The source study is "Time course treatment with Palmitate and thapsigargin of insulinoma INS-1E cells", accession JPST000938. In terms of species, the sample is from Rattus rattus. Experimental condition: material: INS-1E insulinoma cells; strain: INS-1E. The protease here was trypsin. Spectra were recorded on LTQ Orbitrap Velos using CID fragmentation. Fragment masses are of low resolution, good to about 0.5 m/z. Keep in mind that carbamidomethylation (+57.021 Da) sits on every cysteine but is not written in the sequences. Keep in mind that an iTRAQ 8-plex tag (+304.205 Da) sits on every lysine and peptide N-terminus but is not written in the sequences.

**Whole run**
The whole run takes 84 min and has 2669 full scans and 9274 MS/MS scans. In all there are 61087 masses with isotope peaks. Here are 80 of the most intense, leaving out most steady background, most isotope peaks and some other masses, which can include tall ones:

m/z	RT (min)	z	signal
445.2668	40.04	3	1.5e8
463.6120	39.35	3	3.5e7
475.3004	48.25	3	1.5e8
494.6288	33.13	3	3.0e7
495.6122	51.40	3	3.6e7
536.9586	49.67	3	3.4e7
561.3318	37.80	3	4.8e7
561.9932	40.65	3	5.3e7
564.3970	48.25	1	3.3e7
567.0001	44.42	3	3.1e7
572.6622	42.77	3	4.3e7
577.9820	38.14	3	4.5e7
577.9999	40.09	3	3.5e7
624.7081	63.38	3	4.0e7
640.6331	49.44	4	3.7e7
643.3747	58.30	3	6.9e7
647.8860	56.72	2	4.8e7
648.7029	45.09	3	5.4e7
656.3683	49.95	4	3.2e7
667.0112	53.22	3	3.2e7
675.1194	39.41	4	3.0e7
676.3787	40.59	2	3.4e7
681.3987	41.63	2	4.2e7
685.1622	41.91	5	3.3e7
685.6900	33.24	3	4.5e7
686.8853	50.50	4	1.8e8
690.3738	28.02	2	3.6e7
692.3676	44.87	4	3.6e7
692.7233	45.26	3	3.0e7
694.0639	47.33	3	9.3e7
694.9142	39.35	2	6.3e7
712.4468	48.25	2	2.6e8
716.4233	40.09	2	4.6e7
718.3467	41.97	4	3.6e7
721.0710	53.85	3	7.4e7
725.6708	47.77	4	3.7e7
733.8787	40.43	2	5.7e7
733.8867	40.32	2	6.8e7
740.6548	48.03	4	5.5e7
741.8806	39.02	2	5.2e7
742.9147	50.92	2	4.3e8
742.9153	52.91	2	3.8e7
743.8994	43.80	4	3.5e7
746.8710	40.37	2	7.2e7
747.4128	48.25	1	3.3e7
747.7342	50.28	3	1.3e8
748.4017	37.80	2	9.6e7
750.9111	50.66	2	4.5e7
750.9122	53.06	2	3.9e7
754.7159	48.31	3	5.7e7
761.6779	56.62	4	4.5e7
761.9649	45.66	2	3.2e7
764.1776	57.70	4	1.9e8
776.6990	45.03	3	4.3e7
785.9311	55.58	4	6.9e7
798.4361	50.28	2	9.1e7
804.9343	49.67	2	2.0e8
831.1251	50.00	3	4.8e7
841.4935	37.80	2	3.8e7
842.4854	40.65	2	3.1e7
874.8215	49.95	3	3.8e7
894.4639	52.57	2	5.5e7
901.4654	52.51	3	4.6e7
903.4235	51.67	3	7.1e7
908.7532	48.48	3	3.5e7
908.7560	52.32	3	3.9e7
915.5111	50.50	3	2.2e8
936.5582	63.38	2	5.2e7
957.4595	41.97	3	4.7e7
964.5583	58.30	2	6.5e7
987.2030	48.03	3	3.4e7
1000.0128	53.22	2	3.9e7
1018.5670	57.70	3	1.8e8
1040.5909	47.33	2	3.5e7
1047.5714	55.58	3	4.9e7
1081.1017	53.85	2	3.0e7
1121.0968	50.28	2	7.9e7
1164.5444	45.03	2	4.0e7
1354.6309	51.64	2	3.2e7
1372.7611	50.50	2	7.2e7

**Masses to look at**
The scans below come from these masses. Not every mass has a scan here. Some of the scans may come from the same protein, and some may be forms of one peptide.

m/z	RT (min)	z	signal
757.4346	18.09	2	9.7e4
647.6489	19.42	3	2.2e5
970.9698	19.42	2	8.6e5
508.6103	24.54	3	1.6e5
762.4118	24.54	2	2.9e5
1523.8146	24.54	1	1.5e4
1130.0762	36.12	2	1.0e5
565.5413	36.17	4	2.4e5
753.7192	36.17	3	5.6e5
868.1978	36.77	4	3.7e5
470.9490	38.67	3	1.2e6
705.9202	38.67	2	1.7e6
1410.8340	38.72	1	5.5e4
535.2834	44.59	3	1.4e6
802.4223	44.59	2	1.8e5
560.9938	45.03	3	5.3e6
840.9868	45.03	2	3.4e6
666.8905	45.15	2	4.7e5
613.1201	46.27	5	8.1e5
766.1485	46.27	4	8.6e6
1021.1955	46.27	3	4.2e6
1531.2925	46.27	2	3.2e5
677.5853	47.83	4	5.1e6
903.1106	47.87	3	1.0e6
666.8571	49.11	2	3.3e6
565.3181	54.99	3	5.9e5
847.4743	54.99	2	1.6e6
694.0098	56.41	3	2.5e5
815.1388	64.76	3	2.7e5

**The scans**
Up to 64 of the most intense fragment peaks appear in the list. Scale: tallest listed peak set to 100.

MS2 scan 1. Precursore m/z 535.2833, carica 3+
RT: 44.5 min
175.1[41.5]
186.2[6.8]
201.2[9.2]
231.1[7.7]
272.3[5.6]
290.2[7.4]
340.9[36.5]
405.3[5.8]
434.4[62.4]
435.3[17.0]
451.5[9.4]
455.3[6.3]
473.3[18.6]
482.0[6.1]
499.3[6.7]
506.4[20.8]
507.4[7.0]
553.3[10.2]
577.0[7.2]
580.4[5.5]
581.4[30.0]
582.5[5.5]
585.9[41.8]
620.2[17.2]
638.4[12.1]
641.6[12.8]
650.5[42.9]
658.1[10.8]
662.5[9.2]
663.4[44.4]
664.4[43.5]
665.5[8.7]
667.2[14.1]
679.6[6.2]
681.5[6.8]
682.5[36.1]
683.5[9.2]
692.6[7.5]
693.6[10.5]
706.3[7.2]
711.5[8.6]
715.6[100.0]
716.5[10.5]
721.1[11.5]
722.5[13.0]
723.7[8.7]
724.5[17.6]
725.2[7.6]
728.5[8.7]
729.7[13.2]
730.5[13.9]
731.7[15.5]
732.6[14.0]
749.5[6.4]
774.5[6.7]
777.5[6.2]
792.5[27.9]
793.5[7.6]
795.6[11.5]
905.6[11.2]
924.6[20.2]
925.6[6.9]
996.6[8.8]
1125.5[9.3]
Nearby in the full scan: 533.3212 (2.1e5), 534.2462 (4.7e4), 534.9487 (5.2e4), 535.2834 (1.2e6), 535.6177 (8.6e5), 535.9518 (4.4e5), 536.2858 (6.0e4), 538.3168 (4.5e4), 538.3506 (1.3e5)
Matched peaks: y1 at 175.1, y2 at 290.2, y5²⁺ at 340.9, y6²⁺ at 405.3, y9²⁺ at 585.9, b1 at 434.4, b2 at 581.4, b3 at 682.5, b4 at 795.6, b5 at 924.6, b8²⁺ at 658.1, b9²⁺ at 715.6, y2-H2O at 272.3, y5-NH3 at 663.4, y6-NH3 at 792.5, y7-NH3 at 905.6, y9-H2O²⁺ at 577.0, b4-H2O at 777.5, a2 at 553.3, b1 13C at 435.3, b2 13C at 582.5, b3 13C at 683.5, y6-NH3 13C at 793.5, b5 13C at 925.6
Sequence: EFTLEFSRDR (almost certain, 99%)
From: Sarcoplasmic/endoplasmic reticulum calcium ATPase 2 (Atp2a2, P11507, Rattus norvegicus) (or a close relative)

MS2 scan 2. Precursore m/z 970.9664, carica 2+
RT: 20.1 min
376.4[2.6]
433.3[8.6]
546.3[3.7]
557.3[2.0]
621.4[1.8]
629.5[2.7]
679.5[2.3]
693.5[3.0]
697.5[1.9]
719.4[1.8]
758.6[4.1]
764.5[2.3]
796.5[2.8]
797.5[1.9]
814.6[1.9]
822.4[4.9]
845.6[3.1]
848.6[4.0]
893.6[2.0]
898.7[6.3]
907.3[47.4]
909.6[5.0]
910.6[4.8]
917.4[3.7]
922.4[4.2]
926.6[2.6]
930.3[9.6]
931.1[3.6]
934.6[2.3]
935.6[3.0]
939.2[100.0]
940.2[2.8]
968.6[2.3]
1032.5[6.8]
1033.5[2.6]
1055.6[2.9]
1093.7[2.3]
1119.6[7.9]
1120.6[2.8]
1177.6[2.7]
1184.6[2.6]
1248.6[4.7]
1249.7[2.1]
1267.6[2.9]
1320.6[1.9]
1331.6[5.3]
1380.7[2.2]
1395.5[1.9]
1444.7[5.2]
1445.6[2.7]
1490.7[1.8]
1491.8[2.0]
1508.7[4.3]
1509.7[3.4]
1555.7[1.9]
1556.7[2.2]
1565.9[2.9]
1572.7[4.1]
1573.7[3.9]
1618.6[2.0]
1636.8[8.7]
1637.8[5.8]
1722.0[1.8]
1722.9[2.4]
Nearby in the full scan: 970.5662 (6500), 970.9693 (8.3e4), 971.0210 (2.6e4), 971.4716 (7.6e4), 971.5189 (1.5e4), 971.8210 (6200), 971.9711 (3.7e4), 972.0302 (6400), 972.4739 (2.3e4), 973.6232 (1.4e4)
Matched peaks: y5 at 621.4, y8 at 935.6, y9 at 1032.5, y10 at 1119.6, y11 at 1248.6, y13 at 1508.7, b1 at 433.3, b2 at 546.3, b3 at 693.5, b4 at 822.4, b5 at 909.6, b9 at 1320.6, y8-H2O at 917.4, y13-H2O at 1490.7, y13-NH3 at 1491.8, y9 13C at 1033.5, y10 13C at 1120.6, y11 13C at 1249.7, y13 13C at 1509.7
Sequence: QLM(+15.99)ESPANEM(+15.99)TPTR (highly likely, 90%)
From: Cytosol aminopeptidase (Lap3, Q68FS4, Rattus norvegicus)

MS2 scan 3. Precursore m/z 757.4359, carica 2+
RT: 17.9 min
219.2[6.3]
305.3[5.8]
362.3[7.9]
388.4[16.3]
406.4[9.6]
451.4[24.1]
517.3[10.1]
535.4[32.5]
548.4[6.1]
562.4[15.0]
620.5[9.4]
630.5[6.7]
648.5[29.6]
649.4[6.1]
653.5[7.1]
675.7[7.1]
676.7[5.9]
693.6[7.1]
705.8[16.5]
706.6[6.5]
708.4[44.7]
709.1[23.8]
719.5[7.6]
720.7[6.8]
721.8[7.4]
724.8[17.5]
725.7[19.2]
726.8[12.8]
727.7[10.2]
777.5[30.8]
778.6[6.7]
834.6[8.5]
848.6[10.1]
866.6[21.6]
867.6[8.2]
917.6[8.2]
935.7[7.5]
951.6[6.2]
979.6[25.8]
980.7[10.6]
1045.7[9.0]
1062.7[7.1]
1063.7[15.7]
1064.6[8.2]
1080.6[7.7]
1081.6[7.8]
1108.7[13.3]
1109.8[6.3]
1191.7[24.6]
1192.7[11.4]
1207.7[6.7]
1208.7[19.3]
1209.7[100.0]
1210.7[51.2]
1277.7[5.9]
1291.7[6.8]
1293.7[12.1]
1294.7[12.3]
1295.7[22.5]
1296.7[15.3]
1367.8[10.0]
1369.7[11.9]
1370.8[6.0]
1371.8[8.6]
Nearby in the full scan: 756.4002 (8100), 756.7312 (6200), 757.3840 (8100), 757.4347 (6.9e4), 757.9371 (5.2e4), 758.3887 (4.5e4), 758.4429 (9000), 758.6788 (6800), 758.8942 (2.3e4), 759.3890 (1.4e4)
Matched peaks: y1 at 451.4, y5 at 866.6, y6 at 979.6, y7 at 1108.7, b1 at 406.4, b2 at 535.4, b3 at 648.5, b4 at 777.5, b5 at 834.6, b6 at 935.7, b7 at 1063.7, y2-NH3 at 562.4, y4-H2O at 719.5, y5-H2O at 848.6, b2-H2O at 517.3, b3-H2O at 630.5, b6-H2O at 917.6, b7-H2O at 1045.7, a3 at 620.5, b3 13C at 649.4, b4 13C at 778.6, y5 13C at 867.6, y6 13C at 980.7, b7 13C at 1064.6, y7 13C at 1109.8
Sequence: TEIEGTQK (almost certain, 99%)
From: Protein-tyrosine kinase 2-beta (Ptk2b, P70600, Rattus norvegicus)

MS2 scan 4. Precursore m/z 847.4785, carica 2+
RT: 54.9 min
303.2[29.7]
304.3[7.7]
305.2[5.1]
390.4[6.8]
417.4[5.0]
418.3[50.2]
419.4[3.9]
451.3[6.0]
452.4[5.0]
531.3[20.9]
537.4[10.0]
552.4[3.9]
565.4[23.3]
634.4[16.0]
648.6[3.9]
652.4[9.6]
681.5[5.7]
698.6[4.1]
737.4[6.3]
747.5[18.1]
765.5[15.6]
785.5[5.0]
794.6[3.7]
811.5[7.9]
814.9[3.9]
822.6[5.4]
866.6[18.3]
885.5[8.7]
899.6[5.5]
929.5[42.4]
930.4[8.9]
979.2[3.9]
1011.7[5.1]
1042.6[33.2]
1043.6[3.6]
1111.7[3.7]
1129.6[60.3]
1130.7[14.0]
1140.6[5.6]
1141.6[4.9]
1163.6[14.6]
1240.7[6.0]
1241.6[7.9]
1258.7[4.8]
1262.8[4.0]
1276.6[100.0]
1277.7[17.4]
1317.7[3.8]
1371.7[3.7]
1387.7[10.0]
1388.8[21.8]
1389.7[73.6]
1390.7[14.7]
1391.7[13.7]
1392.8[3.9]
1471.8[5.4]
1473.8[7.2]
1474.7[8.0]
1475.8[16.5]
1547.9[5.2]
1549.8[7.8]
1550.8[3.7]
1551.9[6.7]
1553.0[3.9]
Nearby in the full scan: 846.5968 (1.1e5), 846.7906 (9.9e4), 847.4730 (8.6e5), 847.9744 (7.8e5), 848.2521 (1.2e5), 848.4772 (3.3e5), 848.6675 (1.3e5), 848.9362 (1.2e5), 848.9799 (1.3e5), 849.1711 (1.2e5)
Matched peaks: y2 at 303.2, y4 at 531.3, y8 at 929.5, y9 at 1042.6, y10 at 1129.6, y11 at 1276.6, b1 at 418.3, b2 at 565.4, b3 at 652.4, b4 at 765.5, b5 at 866.6, b8 at 1163.6, b9 at 1262.8, y7-NH3 at 811.5, y10-H2O at 1111.7, y11-H2O at 1258.7, b3-H2O at 634.4, b4-H2O at 747.5, a1 at 390.4, a2 at 537.4, a4 at 737.4, b1 13C at 419.4, y8 13C at 930.4, y9 13C at 1043.6, y10 13C at 1130.7, y11 13C at 1277.7
Sequence: LFSLTPAEVEQR (highly likely, 90%)
From: Sorting nexin-17 (Snx17, Q6AYS6, Rattus norvegicus)

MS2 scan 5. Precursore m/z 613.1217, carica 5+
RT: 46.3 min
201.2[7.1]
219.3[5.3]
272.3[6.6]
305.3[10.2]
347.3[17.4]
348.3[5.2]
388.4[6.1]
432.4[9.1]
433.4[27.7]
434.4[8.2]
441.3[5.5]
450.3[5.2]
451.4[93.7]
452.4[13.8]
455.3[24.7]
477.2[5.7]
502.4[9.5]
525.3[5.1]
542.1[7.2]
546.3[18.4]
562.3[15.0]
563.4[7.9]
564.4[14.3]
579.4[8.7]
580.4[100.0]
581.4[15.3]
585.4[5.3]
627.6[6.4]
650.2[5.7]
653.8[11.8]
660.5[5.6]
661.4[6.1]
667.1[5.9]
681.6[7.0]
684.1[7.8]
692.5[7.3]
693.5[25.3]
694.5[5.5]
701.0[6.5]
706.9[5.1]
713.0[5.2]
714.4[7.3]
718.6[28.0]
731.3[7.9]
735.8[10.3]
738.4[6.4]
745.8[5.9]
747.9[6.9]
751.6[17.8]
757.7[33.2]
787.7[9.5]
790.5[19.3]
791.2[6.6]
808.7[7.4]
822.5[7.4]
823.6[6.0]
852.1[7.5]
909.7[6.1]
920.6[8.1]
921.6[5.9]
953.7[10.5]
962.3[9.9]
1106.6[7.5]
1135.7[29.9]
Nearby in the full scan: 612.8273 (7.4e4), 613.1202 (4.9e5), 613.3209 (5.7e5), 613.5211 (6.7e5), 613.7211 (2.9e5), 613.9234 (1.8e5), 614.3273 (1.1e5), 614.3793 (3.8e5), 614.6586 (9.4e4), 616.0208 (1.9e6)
Compared with scan 2, the neutral mass is about 1120.65 Da heavier. Recurring here: that scan's b1, b2 and b4.
Matched peaks: y1 at 451.4, y2 at 580.4, y3 at 693.5, y16³⁺ at 718.6, y18³⁺ at 790.5, b1 at 433.4, b2 at 546.3, b4 at 822.5, b5²⁺ at 455.3, b14²⁺ at 962.3, b17²⁺ at 1135.7, y2-H2O at 562.3, y3²⁺ or b3²⁺ at 347.3, b1 13C at 434.4, y1 13C at 452.4, y2 13C at 581.4, y3 13C at 694.5
Sequence: QLM(+15.99)ESPANEM(+15.99)TPTRFAEVIEK (almost certain, 99%)
From: Cytosol aminopeptidase (Lap3, Q68FS4, Rattus norvegicus)

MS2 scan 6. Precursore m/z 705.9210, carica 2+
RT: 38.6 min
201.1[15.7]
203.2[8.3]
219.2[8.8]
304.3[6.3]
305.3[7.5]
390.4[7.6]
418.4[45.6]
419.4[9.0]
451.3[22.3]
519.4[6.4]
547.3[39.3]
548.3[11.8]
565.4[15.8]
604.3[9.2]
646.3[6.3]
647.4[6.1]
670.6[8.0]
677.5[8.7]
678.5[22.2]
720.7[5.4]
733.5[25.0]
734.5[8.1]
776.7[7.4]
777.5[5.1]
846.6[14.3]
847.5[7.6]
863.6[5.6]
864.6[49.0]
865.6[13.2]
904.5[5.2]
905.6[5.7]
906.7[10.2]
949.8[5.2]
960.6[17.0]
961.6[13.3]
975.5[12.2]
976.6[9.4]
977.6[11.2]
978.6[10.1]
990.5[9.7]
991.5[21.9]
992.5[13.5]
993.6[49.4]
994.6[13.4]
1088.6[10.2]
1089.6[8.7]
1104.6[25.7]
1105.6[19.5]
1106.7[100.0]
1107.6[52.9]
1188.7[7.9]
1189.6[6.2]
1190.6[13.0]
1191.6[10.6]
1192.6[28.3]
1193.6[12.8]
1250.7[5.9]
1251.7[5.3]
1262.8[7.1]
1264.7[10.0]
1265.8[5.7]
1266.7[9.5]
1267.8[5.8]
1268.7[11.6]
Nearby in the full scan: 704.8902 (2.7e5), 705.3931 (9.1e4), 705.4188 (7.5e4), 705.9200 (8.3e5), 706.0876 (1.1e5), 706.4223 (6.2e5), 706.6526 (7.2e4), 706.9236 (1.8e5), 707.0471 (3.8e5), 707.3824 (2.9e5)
Matched peaks: y1 at 451.3, y2 at 565.4, y3 at 678.5, y5 at 864.6, y6 at 993.6, b1 at 418.4, b2 at 547.3, b3 at 604.3, b4 at 733.5, b6 at 960.6, y6-H2O at 975.5, a1 at 390.4, a2 at 519.4, b5 or y5-H2O at 846.6, b1 13C at 419.4, b2 13C at 548.3, b4 13C at 734.5, y5 13C at 865.6, b6 13C at 961.6, y6 13C at 994.6
Sequence: LEGELNK (almost certain, 99%)
From: Spliceosome associated factor 3, U4/U6 recycling protein (Sart3, D3ZAS8, Rattus norvegicus)

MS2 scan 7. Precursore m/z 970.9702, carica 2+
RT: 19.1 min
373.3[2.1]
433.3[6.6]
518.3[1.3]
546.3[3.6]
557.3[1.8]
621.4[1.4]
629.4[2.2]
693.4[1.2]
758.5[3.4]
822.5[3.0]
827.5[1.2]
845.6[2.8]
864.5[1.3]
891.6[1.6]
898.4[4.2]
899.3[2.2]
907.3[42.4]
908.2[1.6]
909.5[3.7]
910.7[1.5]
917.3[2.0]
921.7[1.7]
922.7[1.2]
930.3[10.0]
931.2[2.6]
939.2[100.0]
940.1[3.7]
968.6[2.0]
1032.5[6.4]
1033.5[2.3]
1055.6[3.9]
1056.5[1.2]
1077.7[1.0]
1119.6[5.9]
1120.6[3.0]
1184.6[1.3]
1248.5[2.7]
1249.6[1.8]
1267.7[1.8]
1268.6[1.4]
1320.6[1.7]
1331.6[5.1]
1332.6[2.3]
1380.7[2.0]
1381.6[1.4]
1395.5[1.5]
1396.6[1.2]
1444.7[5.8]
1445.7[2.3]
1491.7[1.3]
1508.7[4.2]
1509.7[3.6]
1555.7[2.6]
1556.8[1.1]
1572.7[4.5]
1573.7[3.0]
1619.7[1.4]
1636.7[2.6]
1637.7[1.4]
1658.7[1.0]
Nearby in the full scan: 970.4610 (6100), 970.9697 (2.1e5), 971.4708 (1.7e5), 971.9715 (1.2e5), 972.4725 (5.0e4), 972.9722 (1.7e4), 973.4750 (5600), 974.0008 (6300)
Same precursor as scan 2. Shared peaks include scan 2's b3, b4, b5, y5, y9, y10, y11 and y13.
Matched peaks: y3 at 373.3, y5 at 621.4, y9 at 1032.5, y10 at 1119.6, y11 at 1248.5, y13 at 1508.7, b1 at 433.3, b2 at 546.3, b3 at 693.4, b4 at 822.5, b5 at 909.5, b5 13C at 910.7, y9 13C at 1033.5, y10 13C at 1120.6, y11 13C at 1249.6, y13 13C at 1509.7
Sequence: QLM(+15.99)ESPANEM(+15.99)TPTR (highly likely, 90%)
From: Cytosol aminopeptidase (Lap3, Q68FS4, Rattus norvegicus)

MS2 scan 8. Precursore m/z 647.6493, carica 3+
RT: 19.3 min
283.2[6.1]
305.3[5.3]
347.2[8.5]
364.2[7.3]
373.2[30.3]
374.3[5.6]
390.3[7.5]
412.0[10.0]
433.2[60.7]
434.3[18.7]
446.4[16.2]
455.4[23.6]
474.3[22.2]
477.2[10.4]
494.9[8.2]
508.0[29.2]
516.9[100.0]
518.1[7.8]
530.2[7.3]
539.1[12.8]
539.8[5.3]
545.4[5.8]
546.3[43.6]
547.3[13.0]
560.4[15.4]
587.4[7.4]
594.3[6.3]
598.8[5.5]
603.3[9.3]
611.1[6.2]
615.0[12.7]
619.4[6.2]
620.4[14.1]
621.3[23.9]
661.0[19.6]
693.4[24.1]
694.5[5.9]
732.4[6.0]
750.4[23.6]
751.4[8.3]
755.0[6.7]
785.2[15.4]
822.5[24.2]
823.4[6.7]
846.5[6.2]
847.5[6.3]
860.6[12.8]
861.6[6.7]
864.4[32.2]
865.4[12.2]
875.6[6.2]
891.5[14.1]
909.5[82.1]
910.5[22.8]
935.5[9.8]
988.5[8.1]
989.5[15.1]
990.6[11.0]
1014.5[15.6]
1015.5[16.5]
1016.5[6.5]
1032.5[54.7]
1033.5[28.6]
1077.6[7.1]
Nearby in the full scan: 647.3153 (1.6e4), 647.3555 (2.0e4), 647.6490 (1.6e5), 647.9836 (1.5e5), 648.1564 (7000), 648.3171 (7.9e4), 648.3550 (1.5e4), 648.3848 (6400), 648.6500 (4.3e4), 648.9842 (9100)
Same neutral mass as scan 7, in a different charge state and at about the same time. Recurring here: that scan's b2, b3, b4, b5, y3, y5 and y9.
Matched peaks: y3 at 373.2, y4 at 474.3, y5 at 621.3, y6 at 750.4, y7 at 864.4, y8 at 935.5, y9 at 1032.5, y9²⁺ at 516.9, y10²⁺ at 560.4, y13²⁺ at 755.0, b2 at 546.3, b3 at 693.4, b4 at 822.5, b5 at 909.5, b5²⁺ at 455.4, b7 at 1077.6, b9²⁺ at 661.0, b11²⁺ at 785.2, y5-H2O at 603.3, y7-H2O at 846.5, y9-H2O at 1014.5, b5-H2O at 891.5, b6-H2O at 988.5, b6-NH3 at 989.5, b8-H2O²⁺ at 587.4, y3 13C at 374.3, b2 13C at 547.3, b3 13C at 694.5, y6 13C at 751.4, b4 13C at 823.4, y7 13C at 865.4, b5 13C at 910.5, b6-NH3 13C at 990.6, y9 13C at 1033.5
Sequence: QLM(+15.99)ESPANEM(+15.99)TPTR (almost certain, 99%)
From: Cytosol aminopeptidase (Lap3, Q68FS4, Rattus norvegicus)

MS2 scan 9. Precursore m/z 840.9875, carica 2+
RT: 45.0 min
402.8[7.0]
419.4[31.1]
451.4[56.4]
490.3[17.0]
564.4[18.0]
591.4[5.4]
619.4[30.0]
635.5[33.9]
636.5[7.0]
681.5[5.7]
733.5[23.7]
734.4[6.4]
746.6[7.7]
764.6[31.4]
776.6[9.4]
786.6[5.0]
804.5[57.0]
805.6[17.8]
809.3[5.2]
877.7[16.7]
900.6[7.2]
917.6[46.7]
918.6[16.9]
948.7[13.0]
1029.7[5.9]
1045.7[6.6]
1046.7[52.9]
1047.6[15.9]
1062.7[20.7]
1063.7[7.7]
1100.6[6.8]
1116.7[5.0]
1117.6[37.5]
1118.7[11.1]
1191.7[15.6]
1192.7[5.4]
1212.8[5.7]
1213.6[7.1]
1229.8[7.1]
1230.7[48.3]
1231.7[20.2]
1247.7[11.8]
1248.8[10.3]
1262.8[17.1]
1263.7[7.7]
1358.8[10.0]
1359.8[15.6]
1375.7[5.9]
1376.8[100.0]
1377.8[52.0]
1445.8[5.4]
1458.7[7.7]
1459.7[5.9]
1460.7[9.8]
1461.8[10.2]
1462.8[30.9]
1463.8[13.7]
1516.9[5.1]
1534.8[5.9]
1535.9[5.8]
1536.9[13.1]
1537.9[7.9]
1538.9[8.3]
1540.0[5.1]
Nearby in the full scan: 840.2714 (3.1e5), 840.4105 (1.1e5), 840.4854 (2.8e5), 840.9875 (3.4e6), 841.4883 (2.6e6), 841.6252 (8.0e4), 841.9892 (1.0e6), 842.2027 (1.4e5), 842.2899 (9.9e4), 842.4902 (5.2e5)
Matched peaks: y1 at 451.4, y2 at 564.4, y3 at 635.5, y4 at 764.6, y5 at 877.7, y6 at 948.7, y7 at 1062.7, y8 at 1191.7, y9 at 1262.8, b1 at 419.4, b2 at 490.3, b3 at 619.4, b4 at 733.5, b5 at 804.5, b6 at 917.6, b7 at 1046.7, b8 at 1117.6, b9 at 1230.7, y4-H2O at 746.6, y7-NH3 at 1045.7, b5-H2O at 786.6, b6-NH3 at 900.6, b7-NH3 at 1029.7, b8-NH3 at 1100.6, b9-H2O at 1212.8, b9-NH3 at 1213.6, a3 at 591.4, y3 13C at 636.5, b4 13C at 734.4, b5 13C at 805.6, b6 13C at 918.6, b7 13C at 1047.6, y7 13C at 1063.7, b8 13C at 1118.7, y8 13C at 1192.7, b9 13C at 1231.7, y9 13C at 1263.7
Sequence: NAENAIEALK (almost certain, 99%)
From: Sarcoplasmic/endoplasmic reticulum calcium ATPase 2 (Atp2a2, P11507, Rattus norvegicus) (or a close relative)

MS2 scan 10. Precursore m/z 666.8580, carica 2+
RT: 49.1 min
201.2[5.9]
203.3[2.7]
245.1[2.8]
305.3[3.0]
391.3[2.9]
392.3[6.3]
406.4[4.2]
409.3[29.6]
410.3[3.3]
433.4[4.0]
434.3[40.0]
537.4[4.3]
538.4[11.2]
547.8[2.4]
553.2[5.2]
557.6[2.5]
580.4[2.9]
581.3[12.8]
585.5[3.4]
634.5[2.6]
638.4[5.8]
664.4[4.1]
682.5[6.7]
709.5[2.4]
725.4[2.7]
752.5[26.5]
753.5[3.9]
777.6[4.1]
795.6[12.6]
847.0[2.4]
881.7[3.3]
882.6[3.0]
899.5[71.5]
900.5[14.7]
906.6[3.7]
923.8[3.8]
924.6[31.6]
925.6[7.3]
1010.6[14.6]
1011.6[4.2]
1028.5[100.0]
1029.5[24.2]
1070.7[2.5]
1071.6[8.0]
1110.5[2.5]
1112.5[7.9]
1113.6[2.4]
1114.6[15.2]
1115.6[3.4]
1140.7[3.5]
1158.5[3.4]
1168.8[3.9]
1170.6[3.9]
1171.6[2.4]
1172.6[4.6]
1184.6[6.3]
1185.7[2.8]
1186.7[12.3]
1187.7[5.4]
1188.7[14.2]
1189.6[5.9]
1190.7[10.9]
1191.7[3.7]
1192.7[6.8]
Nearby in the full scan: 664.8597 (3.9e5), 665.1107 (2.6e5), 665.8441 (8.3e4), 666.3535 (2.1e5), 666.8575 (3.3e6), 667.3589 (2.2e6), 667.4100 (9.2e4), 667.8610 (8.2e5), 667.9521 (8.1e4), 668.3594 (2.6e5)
Relative to scan 1, the neutral mass is about 271.13 Da lighter. Shared peaks include scan 1's b1, b2, b3, b4 and b5.
Matched peaks: y3 at 409.3, y4 at 538.4, y6 at 752.5, y7 at 899.5, b1 at 434.3, b2 at 581.3, b3 at 682.5, b4 at 795.6, b5 at 924.6, b6 at 1071.6, b7 at 1158.5, y2-NH3 at 245.1, y3-H2O at 391.3, y3-NH3 at 392.3, y5-NH3 at 634.5, b3-H2O at 664.4, b4-H2O at 777.6, b5-H2O at 906.6, b7-H2O at 1140.7, a1 at 406.4, y3 13C at 410.3, y6 13C at 753.5, y7 13C at 900.5, b5 13C at 925.6
Sequence: EFTLEFSR (almost certain, 99%)
From: Sarcoplasmic/endoplasmic reticulum calcium ATPase 2 (Atp2a2, P11507, Rattus norvegicus) (or a close relative)

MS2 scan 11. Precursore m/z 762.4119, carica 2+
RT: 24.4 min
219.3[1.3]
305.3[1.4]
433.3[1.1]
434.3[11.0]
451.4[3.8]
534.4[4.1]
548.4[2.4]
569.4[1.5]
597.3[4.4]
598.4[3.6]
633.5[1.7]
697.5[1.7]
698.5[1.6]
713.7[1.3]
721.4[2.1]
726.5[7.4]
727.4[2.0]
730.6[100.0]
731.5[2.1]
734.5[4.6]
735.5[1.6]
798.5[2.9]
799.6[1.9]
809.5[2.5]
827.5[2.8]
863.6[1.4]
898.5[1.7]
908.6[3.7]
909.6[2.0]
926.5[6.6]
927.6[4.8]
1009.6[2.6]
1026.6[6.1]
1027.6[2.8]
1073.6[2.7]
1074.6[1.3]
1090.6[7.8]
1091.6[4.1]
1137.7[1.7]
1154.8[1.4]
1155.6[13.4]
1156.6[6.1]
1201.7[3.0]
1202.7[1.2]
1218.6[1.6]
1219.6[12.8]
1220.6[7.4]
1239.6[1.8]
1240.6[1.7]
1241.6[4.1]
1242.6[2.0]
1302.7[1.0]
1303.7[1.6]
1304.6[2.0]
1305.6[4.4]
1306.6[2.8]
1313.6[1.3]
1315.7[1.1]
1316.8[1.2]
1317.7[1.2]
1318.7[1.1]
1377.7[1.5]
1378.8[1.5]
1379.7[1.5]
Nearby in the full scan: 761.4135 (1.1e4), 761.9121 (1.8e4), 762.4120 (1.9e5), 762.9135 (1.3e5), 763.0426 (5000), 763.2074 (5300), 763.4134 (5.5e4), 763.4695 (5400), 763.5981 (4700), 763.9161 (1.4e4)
Matched peaks: y1 at 451.4, y2 at 598.4, y4 at 798.5, y6 at 1090.6, b1 at 434.3, b2 at 597.3, b3 at 726.5, b4 at 827.5, b5 at 926.5, b4-H2O at 809.5, b5-H2O at 908.6, b3 13C at 727.4, y4 13C at 799.6, y6 13C at 1091.6
Sequence: EYETVM(+15.99)K (almost certain, 99%)
From: Cleavage stimulation factor subunit 3 (Cstf3, F1M4W7, Rattus norvegicus)

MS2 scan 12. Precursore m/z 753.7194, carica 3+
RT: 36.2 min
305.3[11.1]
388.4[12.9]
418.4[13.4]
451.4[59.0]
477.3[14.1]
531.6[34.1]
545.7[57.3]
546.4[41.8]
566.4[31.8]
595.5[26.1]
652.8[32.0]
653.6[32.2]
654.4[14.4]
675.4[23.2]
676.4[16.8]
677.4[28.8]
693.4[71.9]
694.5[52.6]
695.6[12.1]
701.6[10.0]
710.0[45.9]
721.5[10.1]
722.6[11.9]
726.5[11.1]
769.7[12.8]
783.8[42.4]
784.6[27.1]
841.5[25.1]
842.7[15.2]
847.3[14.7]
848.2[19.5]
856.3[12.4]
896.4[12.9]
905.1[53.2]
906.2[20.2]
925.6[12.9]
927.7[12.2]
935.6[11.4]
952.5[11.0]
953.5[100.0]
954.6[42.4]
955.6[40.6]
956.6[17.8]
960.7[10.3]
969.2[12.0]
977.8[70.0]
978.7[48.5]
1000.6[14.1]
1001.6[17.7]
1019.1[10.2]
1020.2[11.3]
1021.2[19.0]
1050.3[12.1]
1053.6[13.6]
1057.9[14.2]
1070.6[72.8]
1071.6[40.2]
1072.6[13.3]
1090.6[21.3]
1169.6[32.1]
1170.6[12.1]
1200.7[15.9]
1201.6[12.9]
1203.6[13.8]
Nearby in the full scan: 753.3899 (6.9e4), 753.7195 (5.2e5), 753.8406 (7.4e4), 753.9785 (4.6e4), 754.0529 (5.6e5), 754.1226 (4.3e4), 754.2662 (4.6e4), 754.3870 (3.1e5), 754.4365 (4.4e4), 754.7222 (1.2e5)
Matched peaks: y1 at 451.4, y2 at 566.4, y3 at 694.5, y4 at 841.5, y5 at 955.6, y6 at 1070.6, y7 at 1169.6, y13²⁺ at 927.7, b2 at 477.3, b4 at 693.4, b6 at 953.5, b7 at 1090.6, b7²⁺ at 545.7, b8²⁺ at 595.5, b9²⁺ at 652.8, b10²⁺ at 710.0, b12²⁺ at 847.3, b13²⁺ at 905.1, y3-NH3 at 677.4, y6-NH3 at 1053.6, b4-H2O at 675.4, b6-H2O at 935.6, b11²⁺ or y10²⁺ at 783.8, y3 13C at 695.6, y4 13C at 842.7, b6 13C at 954.6, y5 13C at 956.6, y6 13C at 1071.6, y7 13C at 1170.6
Sequence: TASEPYHVDNFQDK (almost certain, 99%)
From: Tubulin--tyrosine ligase (Ttl, Q9QXJ0, Rattus norvegicus)

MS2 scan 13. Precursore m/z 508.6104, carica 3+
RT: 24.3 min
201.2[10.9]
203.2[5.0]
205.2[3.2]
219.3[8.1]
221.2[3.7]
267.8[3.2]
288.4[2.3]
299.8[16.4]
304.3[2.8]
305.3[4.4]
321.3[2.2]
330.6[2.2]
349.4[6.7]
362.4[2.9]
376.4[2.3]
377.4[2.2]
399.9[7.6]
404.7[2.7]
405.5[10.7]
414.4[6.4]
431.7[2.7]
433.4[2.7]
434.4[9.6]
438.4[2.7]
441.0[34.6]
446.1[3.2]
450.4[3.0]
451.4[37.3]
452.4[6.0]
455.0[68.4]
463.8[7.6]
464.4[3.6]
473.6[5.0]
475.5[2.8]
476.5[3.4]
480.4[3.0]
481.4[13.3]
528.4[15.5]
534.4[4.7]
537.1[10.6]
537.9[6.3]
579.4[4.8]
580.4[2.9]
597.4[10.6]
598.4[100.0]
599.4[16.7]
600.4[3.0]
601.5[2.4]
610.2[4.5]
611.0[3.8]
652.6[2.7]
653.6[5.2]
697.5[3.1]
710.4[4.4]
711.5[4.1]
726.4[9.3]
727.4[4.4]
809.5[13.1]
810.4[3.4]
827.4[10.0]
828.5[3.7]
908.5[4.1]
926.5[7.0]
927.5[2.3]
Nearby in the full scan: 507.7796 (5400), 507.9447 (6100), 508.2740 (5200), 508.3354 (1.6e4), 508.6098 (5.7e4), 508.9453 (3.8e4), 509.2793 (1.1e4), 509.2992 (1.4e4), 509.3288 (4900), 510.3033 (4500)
Same neutral mass as scan 11, at another charge and at about the same time. Shared peaks include scan 11's b2, b3, b4, b5, y1 and y2.
Matched peaks: y1 at 451.4, y2 at 598.4, y2²⁺ at 299.8, y3 at 697.5, y4²⁺ at 399.9, b2 at 597.4, b3 at 726.4, b4 at 827.4, b5 at 926.5, b4-H2O at 809.5, b4-H2O²⁺ at 405.5, b5-H2O at 908.5, b5-H2O²⁺ at 455.0, b6-H2O²⁺ at 528.4, b1 or y1-NH3 at 434.4, b6²⁺ or y6-H2O²⁺ at 537.1, y1 13C at 452.4, y2 13C at 599.4, b3 13C at 727.4, b4-H2O 13C at 810.4, b4 13C at 828.5
Sequence: EYETVM(+15.99)K (almost certain, 99%)
From: Cleavage stimulation factor subunit 3 (Cstf3, F1M4W7, Rattus norvegicus)

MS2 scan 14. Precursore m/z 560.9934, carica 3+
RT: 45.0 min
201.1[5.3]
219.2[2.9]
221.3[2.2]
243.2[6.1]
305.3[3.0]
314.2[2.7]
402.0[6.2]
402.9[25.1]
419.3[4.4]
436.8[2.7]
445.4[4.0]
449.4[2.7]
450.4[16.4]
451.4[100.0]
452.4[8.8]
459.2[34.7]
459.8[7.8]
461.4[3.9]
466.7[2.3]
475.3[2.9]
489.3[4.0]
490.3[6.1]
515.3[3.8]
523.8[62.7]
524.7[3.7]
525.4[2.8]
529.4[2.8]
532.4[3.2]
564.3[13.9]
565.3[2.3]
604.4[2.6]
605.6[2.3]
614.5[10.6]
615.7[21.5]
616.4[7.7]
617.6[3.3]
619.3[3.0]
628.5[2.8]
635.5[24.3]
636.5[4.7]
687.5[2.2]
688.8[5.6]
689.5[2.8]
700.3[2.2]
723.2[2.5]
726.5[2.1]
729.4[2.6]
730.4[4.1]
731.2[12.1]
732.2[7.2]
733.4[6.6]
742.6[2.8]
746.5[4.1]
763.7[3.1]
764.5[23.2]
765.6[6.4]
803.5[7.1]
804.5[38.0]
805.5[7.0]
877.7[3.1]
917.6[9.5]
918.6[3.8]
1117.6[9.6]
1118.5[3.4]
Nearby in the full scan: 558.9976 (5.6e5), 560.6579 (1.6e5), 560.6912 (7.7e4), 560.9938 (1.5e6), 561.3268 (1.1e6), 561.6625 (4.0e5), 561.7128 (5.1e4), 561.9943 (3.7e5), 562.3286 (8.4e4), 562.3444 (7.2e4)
The same neutral mass as scan 9, in a different charge state and at about the same time. Shared peaks include that scan's b5, b6, b8, y1, y2, y3, y4 and y5.
Matched peaks: y1 at 451.4, y2 at 564.3, y3 at 635.5, y4 at 764.5, y5 at 877.7, b1 at 419.3, b2 at 490.3, b3 at 619.3, b4 at 733.4, b5 at 804.5, b5²⁺ at 402.9, b6 at 917.6, b6²⁺ at 459.2, b7²⁺ at 523.8, b8 at 1117.6, b9²⁺ at 615.7, b6-H2O²⁺ at 450.4, y1 13C at 452.4, y2 13C at 565.3, y3 13C at 636.5, y4 13C at 765.6, b5 13C at 805.5, b6 13C at 918.6, b8 13C at 1118.5
Sequence: NAENAIEALK (almost certain, 99%)
From: Sarcoplasmic/endoplasmic reticulum calcium ATPase 2 (Atp2a2, P11507, Rattus norvegicus) (or a close relative)

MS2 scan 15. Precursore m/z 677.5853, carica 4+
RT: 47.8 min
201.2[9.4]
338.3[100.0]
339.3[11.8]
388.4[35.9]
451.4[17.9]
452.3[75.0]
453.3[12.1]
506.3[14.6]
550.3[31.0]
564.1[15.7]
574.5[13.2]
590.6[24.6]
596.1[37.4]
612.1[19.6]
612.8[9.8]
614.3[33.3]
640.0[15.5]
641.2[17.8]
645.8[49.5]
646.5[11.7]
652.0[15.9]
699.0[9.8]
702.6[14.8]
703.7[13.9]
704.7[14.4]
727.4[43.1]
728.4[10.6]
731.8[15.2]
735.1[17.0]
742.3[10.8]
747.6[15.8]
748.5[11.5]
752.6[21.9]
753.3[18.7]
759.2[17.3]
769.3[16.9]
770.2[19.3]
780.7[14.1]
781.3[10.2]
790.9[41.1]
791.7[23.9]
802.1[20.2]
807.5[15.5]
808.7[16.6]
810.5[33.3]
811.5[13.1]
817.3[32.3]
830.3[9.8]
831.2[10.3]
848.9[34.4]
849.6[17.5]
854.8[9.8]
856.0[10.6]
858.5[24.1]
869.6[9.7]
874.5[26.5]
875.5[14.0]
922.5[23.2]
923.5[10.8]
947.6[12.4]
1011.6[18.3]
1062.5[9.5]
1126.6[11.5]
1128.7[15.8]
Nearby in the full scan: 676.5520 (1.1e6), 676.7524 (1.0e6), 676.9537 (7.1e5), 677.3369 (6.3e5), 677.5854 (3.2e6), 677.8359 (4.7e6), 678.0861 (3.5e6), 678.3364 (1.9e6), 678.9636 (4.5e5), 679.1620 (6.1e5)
Matched peaks: y2 at 338.3, y4 at 614.3, y5 at 727.4, y6 at 874.5, y7 at 1011.6, y7²⁺ at 506.3, y8 at 1126.6, y8²⁺ at 564.1, y11³⁺ at 596.1, y15²⁺ at 1128.7, b1 at 452.3, b4 at 807.5, b5 at 922.5, b7²⁺ at 735.1, b9²⁺ at 848.9, b14³⁺ or b8²⁺ at 790.9, b1 13C at 453.3, y5 13C at 728.4, y6 13C at 875.5, b5 13C at 923.5
Sequence: M(+15.99)PEEDNKIDHFIM(+15.99)EYR (almost certain, 99%)
From: Fibronectin type III and SPRY domain containing 1-like (Fsd1l, A0A0G2JZ60, Rattus norvegicus)

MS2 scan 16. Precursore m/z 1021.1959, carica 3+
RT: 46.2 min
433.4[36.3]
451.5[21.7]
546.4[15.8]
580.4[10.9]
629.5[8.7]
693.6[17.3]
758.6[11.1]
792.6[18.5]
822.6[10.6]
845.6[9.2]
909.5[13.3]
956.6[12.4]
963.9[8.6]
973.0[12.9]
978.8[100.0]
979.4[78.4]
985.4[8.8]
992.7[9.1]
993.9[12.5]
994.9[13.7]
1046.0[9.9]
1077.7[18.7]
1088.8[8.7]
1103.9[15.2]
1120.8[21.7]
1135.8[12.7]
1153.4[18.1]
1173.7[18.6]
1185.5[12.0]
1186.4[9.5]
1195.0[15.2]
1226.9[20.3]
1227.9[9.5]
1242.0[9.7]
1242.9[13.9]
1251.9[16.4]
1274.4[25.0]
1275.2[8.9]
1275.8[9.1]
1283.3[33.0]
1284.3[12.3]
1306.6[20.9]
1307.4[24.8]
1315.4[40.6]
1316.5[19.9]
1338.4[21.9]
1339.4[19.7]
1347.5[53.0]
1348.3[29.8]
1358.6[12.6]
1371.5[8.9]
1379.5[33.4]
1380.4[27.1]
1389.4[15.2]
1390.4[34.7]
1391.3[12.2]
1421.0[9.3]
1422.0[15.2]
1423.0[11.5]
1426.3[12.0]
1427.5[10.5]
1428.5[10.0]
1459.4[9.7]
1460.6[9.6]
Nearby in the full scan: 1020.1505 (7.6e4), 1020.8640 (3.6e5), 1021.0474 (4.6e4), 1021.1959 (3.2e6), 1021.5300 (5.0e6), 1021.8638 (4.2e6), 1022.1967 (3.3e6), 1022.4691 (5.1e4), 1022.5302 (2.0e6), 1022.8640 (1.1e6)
The same neutral mass as scan 5, at another charge and at about the same time. The peaks in common include scan 5's b1, b2, b4, b17²⁺, y1, y2 and y3.
Matched peaks: y1 at 451.5, y2 at 580.4, y3 at 693.6, y4 at 792.6, y6 at 992.7, y17²⁺ at 1120.8, y20²⁺ at 1315.4, b1 at 433.4, b2 at 546.4, b4 at 822.6, b7 at 1077.7, b17²⁺ at 1135.8, b19²⁺ at 1242.0, b8-H2O at 1173.7, y18²⁺ or b18²⁺ at 1185.5, b20²⁺ or y20-H2O²⁺ at 1306.6
Sequence: QLM(+15.99)ESPANEM(+15.99)TPTRFAEVIEK (almost certain, 99%)
From: Cytosol aminopeptidase (Lap3, Q68FS4, Rattus norvegicus)

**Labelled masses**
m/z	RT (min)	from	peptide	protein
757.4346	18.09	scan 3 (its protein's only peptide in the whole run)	TEIEGTQK	Ptk2b (rests on one peptide)
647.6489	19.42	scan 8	QLM(+15.99)ESPANEM(+15.99)TPTR	Lap3
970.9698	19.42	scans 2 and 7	QLM(+15.99)ESPANEM(+15.99)TPTR	Lap3
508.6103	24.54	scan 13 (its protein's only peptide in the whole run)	EYETVM(+15.99)K	Cstf3 (rests on one peptide)
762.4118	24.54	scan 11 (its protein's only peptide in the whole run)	EYETVM(+15.99)K	Cstf3 (rests on one peptide)
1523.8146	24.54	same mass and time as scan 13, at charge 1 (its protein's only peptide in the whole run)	EYETVM(+15.99)K	Cstf3 (rests on one peptide)
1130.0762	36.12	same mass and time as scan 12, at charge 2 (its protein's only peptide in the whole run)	TASEPYHVDNFQDK	Ttl (rests on one peptide)
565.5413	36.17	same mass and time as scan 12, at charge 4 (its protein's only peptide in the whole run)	TASEPYHVDNFQDK	Ttl (rests on one peptide)
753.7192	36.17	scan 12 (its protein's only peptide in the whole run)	TASEPYHVDNFQDK	Ttl (rests on one peptide)
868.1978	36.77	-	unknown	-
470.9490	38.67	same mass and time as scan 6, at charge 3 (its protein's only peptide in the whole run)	LEGELNK	Sart3 (rests on one peptide)
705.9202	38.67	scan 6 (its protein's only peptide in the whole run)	LEGELNK	Sart3 (rests on one peptide)
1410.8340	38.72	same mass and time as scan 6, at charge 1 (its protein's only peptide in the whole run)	LEGELNK	Sart3 (rests on one peptide)
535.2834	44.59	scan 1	EFTLEFSRDR	Atp2a2 (or a close relative)
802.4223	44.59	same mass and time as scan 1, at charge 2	EFTLEFSRDR	Atp2a2 (or a close relative)
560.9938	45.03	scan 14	NAENAIEALK	Atp2a2 (or a close relative)
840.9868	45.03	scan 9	NAENAIEALK	Atp2a2 (or a close relative)
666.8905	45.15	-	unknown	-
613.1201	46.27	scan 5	QLM(+15.99)ESPANEM(+15.99)TPTRFAEVIEK	Lap3
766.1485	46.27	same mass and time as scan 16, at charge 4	QLM(+15.99)ESPANEM(+15.99)TPTRFAEVIEK	Lap3
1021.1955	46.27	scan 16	QLM(+15.99)ESPANEM(+15.99)TPTRFAEVIEK	Lap3
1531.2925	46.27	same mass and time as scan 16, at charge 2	QLM(+15.99)ESPANEM(+15.99)TPTRFAEVIEK	Lap3
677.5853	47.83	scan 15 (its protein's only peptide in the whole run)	M(+15.99)PEEDNKIDHFIM(+15.99)EYR	Fsd1l (rests on one peptide)
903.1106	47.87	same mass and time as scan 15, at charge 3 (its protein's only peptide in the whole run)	M(+15.99)PEEDNKIDHFIM(+15.99)EYR	Fsd1l (rests on one peptide)
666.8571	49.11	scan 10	EFTLEFSR	Atp2a2 (or a close relative)
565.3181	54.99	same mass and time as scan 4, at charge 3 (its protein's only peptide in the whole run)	LFSLTPAEVEQR	Snx17 (rests on one peptide)
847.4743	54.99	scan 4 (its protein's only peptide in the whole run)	LFSLTPAEVEQR	Snx17 (rests on one peptide)
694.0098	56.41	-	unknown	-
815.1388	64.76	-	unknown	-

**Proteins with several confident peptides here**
- Scans 1, 9, 10 and 14: 3 peptides of Sarcoplasmic/endoplasmic reticulum calcium ATPase 2 (Atp2a2, P11507, Rattus norvegicus). These scans cover residues 111-120 and 482-491 of its 1043 residues. Each could also come from a close relative.
- Scans 2, 5, 7, 8 and 16: 2 peptides of Cytosol aminopeptidase (Lap3, Q68FS4, Rattus norvegicus). These scans cover residues 201-221 of its 519 residues.